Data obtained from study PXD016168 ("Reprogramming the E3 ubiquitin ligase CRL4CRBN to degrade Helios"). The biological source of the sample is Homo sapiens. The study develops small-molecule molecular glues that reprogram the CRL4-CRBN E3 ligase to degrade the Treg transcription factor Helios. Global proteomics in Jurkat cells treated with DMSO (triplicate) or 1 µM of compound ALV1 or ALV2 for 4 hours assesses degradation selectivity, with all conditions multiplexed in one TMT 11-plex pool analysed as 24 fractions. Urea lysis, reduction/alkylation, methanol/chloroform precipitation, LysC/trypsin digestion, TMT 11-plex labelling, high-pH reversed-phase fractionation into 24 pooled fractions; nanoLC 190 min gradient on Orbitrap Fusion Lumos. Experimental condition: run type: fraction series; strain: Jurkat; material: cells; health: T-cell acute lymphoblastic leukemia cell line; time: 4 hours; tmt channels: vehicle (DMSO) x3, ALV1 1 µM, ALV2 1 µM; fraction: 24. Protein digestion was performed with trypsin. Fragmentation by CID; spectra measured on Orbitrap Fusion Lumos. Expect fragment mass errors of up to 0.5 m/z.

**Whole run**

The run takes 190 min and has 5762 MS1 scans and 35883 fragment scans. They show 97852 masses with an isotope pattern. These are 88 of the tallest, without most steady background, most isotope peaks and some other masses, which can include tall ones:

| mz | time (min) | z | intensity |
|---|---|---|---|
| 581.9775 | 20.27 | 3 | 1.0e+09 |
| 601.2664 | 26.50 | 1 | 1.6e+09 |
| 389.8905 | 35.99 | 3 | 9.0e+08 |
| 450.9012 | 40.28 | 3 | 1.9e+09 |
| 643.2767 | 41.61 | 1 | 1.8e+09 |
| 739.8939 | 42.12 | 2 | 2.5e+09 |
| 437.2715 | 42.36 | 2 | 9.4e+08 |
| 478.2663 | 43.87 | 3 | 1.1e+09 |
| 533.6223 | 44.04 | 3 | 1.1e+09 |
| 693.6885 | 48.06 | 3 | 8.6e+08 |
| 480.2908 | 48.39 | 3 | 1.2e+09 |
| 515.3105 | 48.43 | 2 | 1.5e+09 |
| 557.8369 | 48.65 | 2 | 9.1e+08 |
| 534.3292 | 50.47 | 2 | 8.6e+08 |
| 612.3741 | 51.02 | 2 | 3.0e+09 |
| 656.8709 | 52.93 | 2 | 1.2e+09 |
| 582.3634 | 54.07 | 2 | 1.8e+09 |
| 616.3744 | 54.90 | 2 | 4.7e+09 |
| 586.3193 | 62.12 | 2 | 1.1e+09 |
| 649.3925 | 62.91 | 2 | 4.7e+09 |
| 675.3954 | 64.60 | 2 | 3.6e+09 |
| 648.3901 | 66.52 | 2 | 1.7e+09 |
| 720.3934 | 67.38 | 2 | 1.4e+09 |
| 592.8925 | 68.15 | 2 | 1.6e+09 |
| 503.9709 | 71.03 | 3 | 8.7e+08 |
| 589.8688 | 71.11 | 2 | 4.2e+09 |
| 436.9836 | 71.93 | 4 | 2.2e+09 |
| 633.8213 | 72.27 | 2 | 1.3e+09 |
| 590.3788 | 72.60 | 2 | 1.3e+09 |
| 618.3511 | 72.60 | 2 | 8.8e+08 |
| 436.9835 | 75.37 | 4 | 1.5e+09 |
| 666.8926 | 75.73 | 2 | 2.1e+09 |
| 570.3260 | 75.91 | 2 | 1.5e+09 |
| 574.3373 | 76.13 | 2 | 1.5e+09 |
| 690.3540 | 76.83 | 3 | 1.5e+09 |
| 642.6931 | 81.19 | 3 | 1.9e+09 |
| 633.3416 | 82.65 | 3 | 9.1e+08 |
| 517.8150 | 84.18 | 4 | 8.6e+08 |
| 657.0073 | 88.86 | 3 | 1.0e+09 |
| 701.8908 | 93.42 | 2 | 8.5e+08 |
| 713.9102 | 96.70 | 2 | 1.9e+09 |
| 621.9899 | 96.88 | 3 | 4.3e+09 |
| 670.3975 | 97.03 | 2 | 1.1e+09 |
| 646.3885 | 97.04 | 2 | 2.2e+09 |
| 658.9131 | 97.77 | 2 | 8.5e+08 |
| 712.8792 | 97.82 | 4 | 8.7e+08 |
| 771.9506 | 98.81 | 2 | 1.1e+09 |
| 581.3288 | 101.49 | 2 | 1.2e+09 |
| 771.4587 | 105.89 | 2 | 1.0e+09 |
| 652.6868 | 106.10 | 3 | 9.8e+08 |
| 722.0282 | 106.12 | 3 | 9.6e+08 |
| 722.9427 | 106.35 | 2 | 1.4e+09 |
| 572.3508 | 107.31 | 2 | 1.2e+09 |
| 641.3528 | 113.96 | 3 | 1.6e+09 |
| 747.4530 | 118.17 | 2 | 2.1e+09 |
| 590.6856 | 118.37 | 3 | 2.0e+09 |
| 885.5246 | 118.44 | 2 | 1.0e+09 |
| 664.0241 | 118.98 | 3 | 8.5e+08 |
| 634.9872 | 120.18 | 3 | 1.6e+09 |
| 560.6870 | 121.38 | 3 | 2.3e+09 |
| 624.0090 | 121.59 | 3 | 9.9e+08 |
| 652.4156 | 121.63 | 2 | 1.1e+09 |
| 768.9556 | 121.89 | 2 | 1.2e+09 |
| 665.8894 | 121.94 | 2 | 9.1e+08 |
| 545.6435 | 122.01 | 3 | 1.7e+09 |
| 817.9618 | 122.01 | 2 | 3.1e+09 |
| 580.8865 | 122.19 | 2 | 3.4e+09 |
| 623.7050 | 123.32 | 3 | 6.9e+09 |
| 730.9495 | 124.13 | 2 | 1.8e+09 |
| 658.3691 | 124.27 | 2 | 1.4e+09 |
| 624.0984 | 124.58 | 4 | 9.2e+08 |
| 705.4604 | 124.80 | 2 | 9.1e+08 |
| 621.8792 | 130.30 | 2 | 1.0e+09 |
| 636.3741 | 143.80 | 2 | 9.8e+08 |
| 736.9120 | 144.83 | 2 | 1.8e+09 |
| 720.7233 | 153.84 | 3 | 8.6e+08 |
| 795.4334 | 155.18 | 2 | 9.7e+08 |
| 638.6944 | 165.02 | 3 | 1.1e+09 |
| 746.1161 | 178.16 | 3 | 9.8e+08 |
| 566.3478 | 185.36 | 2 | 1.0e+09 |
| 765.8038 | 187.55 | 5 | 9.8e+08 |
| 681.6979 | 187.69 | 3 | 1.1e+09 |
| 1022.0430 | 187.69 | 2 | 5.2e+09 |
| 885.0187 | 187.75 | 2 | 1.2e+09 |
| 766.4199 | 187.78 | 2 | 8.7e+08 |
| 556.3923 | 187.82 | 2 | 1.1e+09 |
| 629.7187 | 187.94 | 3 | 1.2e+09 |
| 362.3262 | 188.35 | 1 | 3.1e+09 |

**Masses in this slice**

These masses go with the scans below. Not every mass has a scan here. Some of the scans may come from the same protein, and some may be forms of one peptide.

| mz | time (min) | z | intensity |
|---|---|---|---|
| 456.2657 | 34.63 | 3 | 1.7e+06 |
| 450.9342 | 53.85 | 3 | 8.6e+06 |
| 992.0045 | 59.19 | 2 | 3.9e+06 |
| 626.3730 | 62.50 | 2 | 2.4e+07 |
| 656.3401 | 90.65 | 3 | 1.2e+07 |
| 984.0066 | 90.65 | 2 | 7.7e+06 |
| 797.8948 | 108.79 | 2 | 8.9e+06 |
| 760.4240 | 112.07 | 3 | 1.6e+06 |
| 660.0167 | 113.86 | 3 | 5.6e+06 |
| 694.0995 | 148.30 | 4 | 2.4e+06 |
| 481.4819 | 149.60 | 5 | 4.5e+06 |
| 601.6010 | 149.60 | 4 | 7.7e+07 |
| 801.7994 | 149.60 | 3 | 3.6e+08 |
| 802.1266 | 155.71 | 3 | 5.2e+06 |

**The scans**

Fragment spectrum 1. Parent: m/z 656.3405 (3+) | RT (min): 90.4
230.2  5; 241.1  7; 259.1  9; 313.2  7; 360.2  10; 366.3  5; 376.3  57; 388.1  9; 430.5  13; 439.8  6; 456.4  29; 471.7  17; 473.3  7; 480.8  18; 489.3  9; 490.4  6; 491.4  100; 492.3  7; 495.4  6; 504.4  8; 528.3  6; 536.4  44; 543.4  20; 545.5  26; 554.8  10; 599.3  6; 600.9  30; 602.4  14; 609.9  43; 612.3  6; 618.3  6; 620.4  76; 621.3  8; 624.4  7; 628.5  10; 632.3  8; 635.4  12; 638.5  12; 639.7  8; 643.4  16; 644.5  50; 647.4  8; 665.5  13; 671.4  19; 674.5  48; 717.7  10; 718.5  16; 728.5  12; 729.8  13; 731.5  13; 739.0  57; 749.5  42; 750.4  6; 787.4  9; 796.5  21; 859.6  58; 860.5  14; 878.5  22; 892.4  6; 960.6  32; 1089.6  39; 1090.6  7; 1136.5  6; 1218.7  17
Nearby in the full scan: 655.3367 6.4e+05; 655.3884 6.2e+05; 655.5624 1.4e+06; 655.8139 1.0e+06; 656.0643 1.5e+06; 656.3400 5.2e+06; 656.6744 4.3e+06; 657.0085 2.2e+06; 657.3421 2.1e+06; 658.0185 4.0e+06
Sequence: (tmt)-LLSQGMTEEEEDK(tmt), 0.99
Annotation:
| m/z | ion |
|---|---|
| 376.3 | y(1) |
| 430.5 | b(6)²⁺ |
| 439.8 | y(5)²⁺ |
| 456.4 | b(2) |
| 473.3 | y(2)-H2O |
| 480.8 | b(7)²⁺ |
| 491.4 | y(2) |
| 492.3 | y(2) M+1 |
| 495.4 | y(6)-H2O²⁺ |
| 504.4 | y(6)²⁺ |
| 536.4 | b(8)-H2O²⁺ |
| 543.4 | b(3) |
| 545.5 | b(8)²⁺ |
| 554.8 | y(7)²⁺ |
| 600.9 | b(9)-H2O²⁺ |
| 602.4 | y(3)-H2O |
| 609.9 | b(9)²⁺ |
| 620.4 | y(3) |
| 621.3 | y(3) M+1 |
| 665.5 | b(10)-H2O²⁺ |
| 671.4 | b(4) |
| 674.5 | b(10)²⁺ |
| 728.5 | b(5) |
| 729.8 | b(11)-H2O²⁺ |
| 731.5 | y(4)-H2O |
| 739.0 | b(11)²⁺ |
| 749.5 | y(4) |
| 750.4 | y(4) M+1 |
| 787.4 | b(12)-H2O²⁺ |
| 796.5 | b(12)²⁺ |
| 859.6 | b(6) |
| 860.5 | b(6) M+1 |
| 878.5 | y(5) |
| 960.6 | b(7) |
| 1089.6 | b(8) |
| 1218.7 | b(9) |

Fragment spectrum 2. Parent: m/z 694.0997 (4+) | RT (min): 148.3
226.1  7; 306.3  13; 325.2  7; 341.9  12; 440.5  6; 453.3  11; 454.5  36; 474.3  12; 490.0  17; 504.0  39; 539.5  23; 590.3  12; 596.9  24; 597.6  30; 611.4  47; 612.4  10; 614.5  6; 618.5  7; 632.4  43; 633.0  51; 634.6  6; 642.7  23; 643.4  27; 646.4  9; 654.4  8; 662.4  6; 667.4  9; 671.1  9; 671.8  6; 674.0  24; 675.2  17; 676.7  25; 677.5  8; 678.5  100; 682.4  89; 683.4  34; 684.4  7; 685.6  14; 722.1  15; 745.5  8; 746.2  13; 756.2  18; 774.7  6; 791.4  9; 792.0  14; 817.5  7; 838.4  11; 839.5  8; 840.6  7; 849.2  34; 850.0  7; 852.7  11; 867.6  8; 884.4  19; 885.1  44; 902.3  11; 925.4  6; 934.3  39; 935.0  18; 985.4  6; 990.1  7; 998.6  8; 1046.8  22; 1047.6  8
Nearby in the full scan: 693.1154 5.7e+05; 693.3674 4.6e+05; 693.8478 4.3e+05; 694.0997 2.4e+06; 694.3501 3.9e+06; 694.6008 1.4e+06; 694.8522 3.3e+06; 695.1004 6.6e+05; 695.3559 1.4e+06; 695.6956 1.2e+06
Sequence: (tmt)-LMHAPQVADAILGNQM(ox)FTHYDR, 0.99
Annotation:
| m/z | ion |
|---|---|
| 306.3 | b(3)²⁺ |
| 341.9 | b(4)²⁺ |
| 453.3 | y(3) |
| 454.5 | b(6)²⁺ |
| 474.3 | b(2) |
| 504.0 | b(7)²⁺ |
| 539.5 | b(8)²⁺ |
| 590.3 | y(4) |
| 596.9 | b(9)²⁺ |
| 611.4 | b(3) |
| 612.4 | b(3) M+1 |
| 614.5 | y(9)²⁺ |
| 632.4 | b(10)²⁺ |
| 642.7 | y(10)²⁺ |
| 654.4 | a(4) |
| 682.4 | b(4) |
| 683.4 | b(4) M+1 |
| 722.1 | y(19)³⁺ |
| 745.5 | b(12)²⁺ |
| 756.2 | y(12)²⁺ |
| 791.4 | y(13)²⁺ |
| 838.4 | y(6) |
| 839.5 | y(6) M+1 |
| 849.2 | y(14)²⁺ |
| 884.4 | y(15)²⁺ |
| 934.3 | y(16)²⁺ |
| 985.4 | y(7) |
| 1046.8 | y(18)²⁺ |

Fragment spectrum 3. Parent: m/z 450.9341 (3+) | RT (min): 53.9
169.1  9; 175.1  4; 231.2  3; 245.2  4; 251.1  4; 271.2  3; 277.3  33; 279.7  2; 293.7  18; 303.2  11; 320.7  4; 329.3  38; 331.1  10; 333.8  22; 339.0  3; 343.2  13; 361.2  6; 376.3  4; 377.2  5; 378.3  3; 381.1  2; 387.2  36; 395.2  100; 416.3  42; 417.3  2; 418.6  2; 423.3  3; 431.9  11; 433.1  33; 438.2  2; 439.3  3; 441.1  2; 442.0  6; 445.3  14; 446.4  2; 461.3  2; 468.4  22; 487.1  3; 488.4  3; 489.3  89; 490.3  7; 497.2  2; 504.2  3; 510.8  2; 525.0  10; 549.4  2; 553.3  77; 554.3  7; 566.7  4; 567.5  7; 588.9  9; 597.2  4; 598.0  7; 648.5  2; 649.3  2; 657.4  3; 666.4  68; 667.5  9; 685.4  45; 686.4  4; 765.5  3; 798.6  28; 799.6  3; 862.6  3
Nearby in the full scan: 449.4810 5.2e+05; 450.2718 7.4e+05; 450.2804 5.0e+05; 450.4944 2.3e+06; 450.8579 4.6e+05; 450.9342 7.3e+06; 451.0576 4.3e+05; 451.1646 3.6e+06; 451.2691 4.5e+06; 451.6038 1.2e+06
Sequence: (tmt)-MQPVIHLQR, 0.99
Annotation:
| m/z | ion |
|---|---|
| 175.1 | y(1) |
| 277.3 | y(4)²⁺ |
| 293.7 | b(3)²⁺ |
| 303.2 | y(2) |
| 331.1 | y(8)³⁺ |
| 333.8 | y(5)²⁺ |
| 343.2 | b(4)²⁺ |
| 361.2 | b(1) |
| 416.3 | y(3) |
| 417.3 | y(3) M+1 |
| 431.9 | y(7)²⁺ |
| 445.3 | prec-H2O³⁺ |
| 468.4 | b(6)²⁺ |
| 489.3 | b(2) |
| 490.3 | b(2) M+1 |
| 525.0 | b(7)²⁺ |
| 553.3 | y(4) |
| 554.3 | y(4) M+1 |
| 588.9 | b(8)²⁺ |
| 666.4 | y(5) |
| 667.5 | y(5) M+1 |
| 685.4 | b(4) |
| 686.4 | b(4) M+1 |
| 765.5 | y(6) |
| 798.6 | b(5) |
| 799.6 | b(5) M+1 |
| 862.6 | y(7) |

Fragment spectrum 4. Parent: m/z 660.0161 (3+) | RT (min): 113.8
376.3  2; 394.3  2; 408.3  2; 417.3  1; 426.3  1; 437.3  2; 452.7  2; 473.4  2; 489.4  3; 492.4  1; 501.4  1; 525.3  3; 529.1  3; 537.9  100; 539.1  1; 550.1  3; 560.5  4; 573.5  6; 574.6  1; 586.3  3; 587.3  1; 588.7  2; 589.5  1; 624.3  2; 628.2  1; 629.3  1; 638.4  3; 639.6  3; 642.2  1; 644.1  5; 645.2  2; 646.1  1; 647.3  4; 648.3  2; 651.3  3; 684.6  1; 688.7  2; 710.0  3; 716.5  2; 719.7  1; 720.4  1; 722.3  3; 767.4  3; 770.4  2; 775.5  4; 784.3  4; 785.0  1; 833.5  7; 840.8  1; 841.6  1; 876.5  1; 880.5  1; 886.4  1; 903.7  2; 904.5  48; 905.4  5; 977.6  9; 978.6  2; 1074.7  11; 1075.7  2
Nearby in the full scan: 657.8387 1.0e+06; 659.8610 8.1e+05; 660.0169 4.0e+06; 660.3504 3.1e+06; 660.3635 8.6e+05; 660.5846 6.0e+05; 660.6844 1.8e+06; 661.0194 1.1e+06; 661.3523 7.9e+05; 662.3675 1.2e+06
Sequence: (tmt)-NTDSWAPPLEIVNHR, 0.99
Annotation:
| m/z | ion |
|---|---|
| 489.4 | y(8)²⁺ |
| 525.3 | y(4) |
| 537.9 | y(9)²⁺ |
| 550.1 | b(8)²⁺ |
| 560.5 | b(3) |
| 573.5 | y(10)²⁺ |
| 638.4 | y(5) |
| 647.3 | b(4) |
| 648.3 | b(4) M+1 |
| 710.0 | y(12)²⁺ |
| 833.5 | b(5) |
| 904.5 | b(6) |
| 905.4 | b(6) M+1 |
| 977.6 | y(8) |
| 978.6 | y(8) M+1 |
| 1074.7 | y(9) |
| 1075.7 | y(9) M+1 |

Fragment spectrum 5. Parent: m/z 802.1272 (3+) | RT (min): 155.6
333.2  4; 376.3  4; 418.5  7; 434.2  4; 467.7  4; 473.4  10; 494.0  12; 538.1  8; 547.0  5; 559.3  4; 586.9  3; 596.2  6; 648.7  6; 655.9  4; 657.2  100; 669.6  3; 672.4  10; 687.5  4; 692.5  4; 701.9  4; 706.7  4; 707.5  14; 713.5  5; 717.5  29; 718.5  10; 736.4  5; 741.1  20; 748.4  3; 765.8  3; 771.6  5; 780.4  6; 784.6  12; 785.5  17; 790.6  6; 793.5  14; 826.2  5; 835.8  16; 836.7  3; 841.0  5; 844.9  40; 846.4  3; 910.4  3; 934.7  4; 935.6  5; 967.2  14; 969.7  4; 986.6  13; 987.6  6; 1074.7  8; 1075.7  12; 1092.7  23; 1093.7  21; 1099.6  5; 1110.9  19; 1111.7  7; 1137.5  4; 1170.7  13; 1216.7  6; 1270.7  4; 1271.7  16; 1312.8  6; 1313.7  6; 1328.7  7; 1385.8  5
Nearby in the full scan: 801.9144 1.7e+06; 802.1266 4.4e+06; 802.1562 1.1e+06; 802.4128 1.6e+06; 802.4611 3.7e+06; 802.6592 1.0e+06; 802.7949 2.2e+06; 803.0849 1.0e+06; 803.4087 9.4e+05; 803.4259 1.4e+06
Sequence: (tmt)-LHIIEVGTPPTGN(deam)QPFPK(tmt), 0.45 or (tmt)-LHIIEVGTPPTGNQ(deam)PFPK(tmt), 0.40 or another sequence or form, 0.15
Annotation for the first candidate:
| m/z | ion |
|---|---|
| 376.3 | y(1) |
| 418.5 | b(5)²⁺ |
| 473.4 | y(2) |
| 538.1 | b(8)-H2O²⁺ |
| 547.0 | b(8)²⁺ |
| 657.2 | y(10)²⁺ |
| 706.7 | b(4) |
| 707.5 | y(11)²⁺ |
| 717.5 | y(4) |
| 718.5 | y(4) M+1 |
| 780.4 | b(13)²⁺ |
| 785.5 | y(13)²⁺ |
| 835.8 | b(5) or b(14)-H2O²⁺ |
| 844.9 | b(14)²⁺ |
| 934.7 | b(6) |
| 1074.7 | b(8)-H2O |
| 1092.7 | b(8) |
| 1312.8 | y(10) |

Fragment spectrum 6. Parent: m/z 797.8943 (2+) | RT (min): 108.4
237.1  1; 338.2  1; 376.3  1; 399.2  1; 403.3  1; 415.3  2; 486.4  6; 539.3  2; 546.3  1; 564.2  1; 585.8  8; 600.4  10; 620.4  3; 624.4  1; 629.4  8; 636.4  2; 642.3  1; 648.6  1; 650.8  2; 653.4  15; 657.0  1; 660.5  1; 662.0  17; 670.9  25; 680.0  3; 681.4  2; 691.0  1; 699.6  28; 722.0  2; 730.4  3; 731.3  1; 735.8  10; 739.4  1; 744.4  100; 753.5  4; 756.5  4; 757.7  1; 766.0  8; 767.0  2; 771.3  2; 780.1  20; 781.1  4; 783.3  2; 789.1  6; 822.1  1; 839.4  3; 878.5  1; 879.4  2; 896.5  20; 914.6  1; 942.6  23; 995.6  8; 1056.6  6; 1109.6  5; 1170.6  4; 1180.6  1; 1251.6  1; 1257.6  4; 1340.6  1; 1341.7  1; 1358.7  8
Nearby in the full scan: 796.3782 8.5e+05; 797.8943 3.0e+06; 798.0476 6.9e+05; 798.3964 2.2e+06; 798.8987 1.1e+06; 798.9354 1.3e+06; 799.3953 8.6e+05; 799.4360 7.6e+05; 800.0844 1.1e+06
Sequence: (tmt)-NAANVGWNNSTFA, 0.99
Annotation:
| m/z | ion |
|---|---|
| 237.1 | y(2) |
| 338.2 | y(3) |
| 486.4 | b(3) |
| 539.3 | y(5) |
| 600.4 | b(4) |
| 653.4 | y(6) |
| 699.6 | b(5) |
| 756.5 | b(6) |
| 789.1 | prec-H2O²⁺ |
| 839.4 | y(7) |
| 896.5 | y(8) |
| 942.6 | b(7) |
| 995.6 | y(9) |
| 1056.6 | b(8) |
| 1109.6 | y(10) |
| 1170.6 | b(9) |
| 1257.6 | b(10) |
| 1358.7 | b(11) |

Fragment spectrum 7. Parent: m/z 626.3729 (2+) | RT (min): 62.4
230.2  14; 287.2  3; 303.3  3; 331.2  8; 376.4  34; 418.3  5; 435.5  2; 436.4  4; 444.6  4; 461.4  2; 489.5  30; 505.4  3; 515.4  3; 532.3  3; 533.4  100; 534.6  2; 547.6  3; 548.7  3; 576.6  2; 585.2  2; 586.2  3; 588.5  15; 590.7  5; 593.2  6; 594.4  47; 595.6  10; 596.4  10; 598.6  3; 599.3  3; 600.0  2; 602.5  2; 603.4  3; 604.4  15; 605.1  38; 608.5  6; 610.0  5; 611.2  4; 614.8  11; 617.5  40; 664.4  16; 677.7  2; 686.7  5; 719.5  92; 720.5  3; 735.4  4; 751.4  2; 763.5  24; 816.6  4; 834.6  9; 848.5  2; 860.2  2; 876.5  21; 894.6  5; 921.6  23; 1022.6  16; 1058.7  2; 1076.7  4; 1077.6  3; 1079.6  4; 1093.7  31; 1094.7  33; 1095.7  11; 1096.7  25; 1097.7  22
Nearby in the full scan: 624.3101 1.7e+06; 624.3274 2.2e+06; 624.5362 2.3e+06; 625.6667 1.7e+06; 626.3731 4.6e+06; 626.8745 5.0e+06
Sequence: (tmt)-TSDMVLK(tmt), 0.99
Annotation:
| m/z | ion |
|---|---|
| 303.3 | a(1) |
| 331.2 | b(1) |
| 376.4 | y(1) |
| 418.3 | b(2) |
| 461.4 | y(6)²⁺ |
| 489.5 | y(2) |
| 505.4 | a(3) |
| 515.4 | b(3)-H2O |
| 533.4 | b(3) |
| 534.6 | b(3) M+1 |
| 588.5 | y(3) |
| 617.5 | prec-H2O²⁺ |
| 664.4 | b(4) |
| 719.5 | y(4) |
| 720.5 | y(4) M+1 |
| 735.4 | a(5) |
| 763.5 | b(5) |
| 816.6 | y(5)-H2O |
| 834.6 | y(5) |
| 848.5 | a(6) |
| 876.5 | b(6) |
| 921.6 | y(6) |

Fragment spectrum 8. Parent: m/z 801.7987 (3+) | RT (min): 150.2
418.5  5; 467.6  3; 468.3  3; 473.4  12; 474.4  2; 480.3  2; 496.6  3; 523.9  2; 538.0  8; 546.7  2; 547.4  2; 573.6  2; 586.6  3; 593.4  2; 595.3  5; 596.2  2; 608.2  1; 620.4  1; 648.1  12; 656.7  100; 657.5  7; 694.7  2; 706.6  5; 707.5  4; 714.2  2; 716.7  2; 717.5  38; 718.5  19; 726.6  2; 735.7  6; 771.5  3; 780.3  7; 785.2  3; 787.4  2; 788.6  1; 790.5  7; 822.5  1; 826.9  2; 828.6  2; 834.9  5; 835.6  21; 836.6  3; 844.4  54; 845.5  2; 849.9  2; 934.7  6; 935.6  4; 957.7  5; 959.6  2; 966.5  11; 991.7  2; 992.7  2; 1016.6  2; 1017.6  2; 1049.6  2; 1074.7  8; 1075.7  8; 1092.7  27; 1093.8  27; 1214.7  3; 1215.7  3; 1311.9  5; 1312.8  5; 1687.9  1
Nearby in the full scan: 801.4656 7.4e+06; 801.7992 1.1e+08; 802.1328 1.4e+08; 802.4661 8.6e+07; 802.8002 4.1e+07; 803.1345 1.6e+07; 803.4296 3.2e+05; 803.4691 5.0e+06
Sequence: (tmt)-LHIIEVGTPPTGNQPFPK(tmt), 0.99
Annotation:
| m/z | ion |
|---|---|
| 418.5 | b(5)²⁺ |
| 473.4 | y(2) |
| 474.4 | y(2) M+1 |
| 480.3 | b(2) |
| 496.6 | b(7)²⁺ |
| 538.0 | b(8)-H2O²⁺ |
| 620.4 | y(3) |
| 648.1 | y(10)-NH3²⁺ |
| 656.7 | y(10)²⁺ |
| 706.6 | b(4) |
| 717.5 | y(4) |
| 718.5 | y(4) M+1 |
| 735.7 | y(12)²⁺ |
| 780.3 | b(13)²⁺ |
| 785.2 | y(13)²⁺ |
| 835.6 | b(5) |
| 836.6 | b(5) M+1 |
| 844.4 | b(14)²⁺ |
| 934.7 | b(6) |
| 935.6 | b(6) M+1 |
| 959.6 | y(6) |
| 966.5 | b(16)²⁺ |
| 991.7 | b(7) |
| 1016.6 | y(7) |
| 1074.7 | b(8)-H2O |
| 1075.7 | b(8)-NH3 |
| 1092.7 | b(8) |
| 1214.7 | y(9) |
| 1311.9 | y(10) |
| 1312.8 | y(10) M+1 |

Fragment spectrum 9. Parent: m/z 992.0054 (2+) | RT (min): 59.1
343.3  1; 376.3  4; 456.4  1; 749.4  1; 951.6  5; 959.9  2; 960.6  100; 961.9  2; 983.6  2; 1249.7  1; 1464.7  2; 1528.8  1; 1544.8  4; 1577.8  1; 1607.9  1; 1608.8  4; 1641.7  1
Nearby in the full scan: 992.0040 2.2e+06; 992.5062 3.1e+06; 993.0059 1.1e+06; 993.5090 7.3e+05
Relative to scan 1, this peptide measures about 16.00 Da heavier. Shared peaks include scan 1's b(2), y(1) and y(4).
Sequence: (tmt)-LLSQGM(ox)TEEEEDK(tmt), 0.90
Annotation:
| m/z | ion |
|---|---|
| 343.3 | b(1) |
| 376.3 | y(1) |
| 456.4 | b(2) |
| 749.4 | y(4) |

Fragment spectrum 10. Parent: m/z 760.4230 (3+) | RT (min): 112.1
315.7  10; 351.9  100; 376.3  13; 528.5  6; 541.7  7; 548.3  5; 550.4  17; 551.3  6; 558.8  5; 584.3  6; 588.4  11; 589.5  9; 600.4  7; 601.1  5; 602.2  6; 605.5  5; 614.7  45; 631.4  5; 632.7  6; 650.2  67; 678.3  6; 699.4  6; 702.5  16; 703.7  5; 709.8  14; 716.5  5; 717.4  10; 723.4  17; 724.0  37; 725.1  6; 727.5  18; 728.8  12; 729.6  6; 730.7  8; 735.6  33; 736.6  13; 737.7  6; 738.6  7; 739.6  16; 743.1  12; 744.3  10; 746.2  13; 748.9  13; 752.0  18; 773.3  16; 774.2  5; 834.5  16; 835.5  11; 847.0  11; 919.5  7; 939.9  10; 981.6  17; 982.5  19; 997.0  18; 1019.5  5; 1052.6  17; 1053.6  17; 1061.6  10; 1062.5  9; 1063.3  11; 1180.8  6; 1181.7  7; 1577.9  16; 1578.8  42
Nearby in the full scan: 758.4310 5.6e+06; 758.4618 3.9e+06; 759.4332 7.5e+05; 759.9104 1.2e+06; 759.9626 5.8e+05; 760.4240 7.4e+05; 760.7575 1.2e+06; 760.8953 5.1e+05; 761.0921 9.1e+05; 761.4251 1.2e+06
Sequence: (tmt)-K(tmt)DPATQQAFVFGQ(deam)NLR, 0.50 or (tmt)-K(tmt)DPATQQAFVFGQN(deam)LR, 0.45
Annotation for the first candidate:
| m/z | ion |
|---|---|
| 351.9 | b(2)²⁺ |
| 550.4 | b(6)²⁺ |
| 588.4 | y(5) |
| 614.7 | b(7)²⁺ |
| 650.2 | b(8)²⁺ |
| 702.5 | b(2) |
| 703.7 | b(2) M+1 |
| 717.4 | y(6)-H2O |
| 723.4 | b(9)²⁺ |
| 735.6 | y(6) |
| 736.6 | y(6) M+1 |
| 773.3 | b(10)²⁺ |
| 834.5 | y(7) |
| 835.5 | y(7) M+1 |
| 939.9 | b(13)²⁺ |
| 981.6 | y(8) |
| 997.0 | b(14)²⁺ |
| 1052.6 | y(9) |
| 1180.8 | y(10) |
| 1577.9 | y(14) |

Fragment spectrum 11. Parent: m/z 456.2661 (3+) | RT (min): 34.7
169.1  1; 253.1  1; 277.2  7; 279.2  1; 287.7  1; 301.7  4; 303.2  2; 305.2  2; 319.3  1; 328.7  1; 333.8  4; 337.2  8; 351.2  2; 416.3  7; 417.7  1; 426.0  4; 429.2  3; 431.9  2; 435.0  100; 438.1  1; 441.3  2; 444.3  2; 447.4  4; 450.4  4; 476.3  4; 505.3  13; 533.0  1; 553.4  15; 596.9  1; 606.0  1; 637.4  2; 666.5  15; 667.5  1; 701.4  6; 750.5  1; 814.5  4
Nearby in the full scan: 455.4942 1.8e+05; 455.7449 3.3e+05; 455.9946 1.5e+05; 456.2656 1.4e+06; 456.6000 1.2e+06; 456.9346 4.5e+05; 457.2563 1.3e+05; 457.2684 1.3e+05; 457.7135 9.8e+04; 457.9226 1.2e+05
Compared with scan 3, the neutral mass is about 16.00 Da heavier. Recurring here: scan 3's y(2), y(3), y(4), y(4)²⁺, y(5), y(5)²⁺ and y(7)²⁺. Moved by the same mass, divided by the ion's charge: scan 3's b(2) to 505.3, b(4) to 701.4, b(4)²⁺ to 351.2, b(5) to 814.5, b(6)²⁺ to 476.3.
Sequence: (tmt)-M(ox)QPVIHLQR, 0.99
Annotation:
| m/z | ion |
|---|---|
| 277.2 | y(4)²⁺ |
| 303.2 | y(2) |
| 333.8 | y(5)²⁺ |
| 351.2 | b(4)²⁺ |
| 416.3 | y(3) |
| 431.9 | y(7)²⁺ |
| 450.4 | prec-H2O³⁺ |
| 476.3 | b(6)²⁺ |
| 505.3 | b(2) |
| 553.4 | y(4) |
| 666.5 | y(5) |
| 667.5 | y(5) M+1 |
| 701.4 | b(4) |
| 814.5 | b(5) |

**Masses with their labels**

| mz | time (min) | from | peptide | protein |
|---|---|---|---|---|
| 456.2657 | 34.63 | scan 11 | (tmt)-M(ox)QPVIHLQR | NSL1 |
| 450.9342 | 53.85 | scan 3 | (tmt)-MQPVIHLQR | NSL1 |
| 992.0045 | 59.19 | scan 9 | (tmt)-LLSQGM(ox)TEEEEDK(tmt) | PIK3R4 |
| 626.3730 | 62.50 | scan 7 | (tmt)-TSDMVLK(tmt) | NSL1 |
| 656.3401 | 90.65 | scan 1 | (tmt)-LLSQGMTEEEEDK(tmt) | PIK3R4 |
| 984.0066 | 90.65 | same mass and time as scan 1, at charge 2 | (tmt)-LLSQGMTEEEEDK(tmt) | PIK3R4 |
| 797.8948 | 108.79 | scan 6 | (tmt)-NAANVGWNNSTFA | MIF |
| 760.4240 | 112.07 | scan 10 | (tmt)-K(tmt)DPATQQAFVFGQ(deam)NLR (site uncertain) | RANBP3 |
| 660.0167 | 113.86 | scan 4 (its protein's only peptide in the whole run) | (tmt)-NTDSWAPPLEIVNHR | DROSHA (rests on one peptide) |
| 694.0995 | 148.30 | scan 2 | (tmt)-LMHAPQVADAILGNQM(ox)FTHYDR | CLTC |
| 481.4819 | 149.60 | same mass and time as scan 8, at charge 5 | (tmt)-LHIIEVGTPPTGNQPFPK(tmt) | CLTC |
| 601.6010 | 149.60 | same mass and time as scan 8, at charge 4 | (tmt)-LHIIEVGTPPTGNQPFPK(tmt) | CLTC |
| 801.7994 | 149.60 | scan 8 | (tmt)-LHIIEVGTPPTGNQPFPK(tmt) | CLTC |
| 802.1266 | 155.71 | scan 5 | (tmt)-LHIIEVGTPPTGN(deam)QPFPK(tmt) (site uncertain) | CLTC |

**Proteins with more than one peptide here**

- Scans 2, 5 and 8: 2 peptides of Clathrin heavy chain 1 (CLTC, Q00610). These scans cover residues 228-245 and 589-610 of its 1675 residues.
- Scans 3, 7 and 11: 2 peptides of Kinetochore-associated protein NSL1 homolog (NSL1, Q96IY1). These scans cover residues 207-215 and 251-257 of its 281 residues.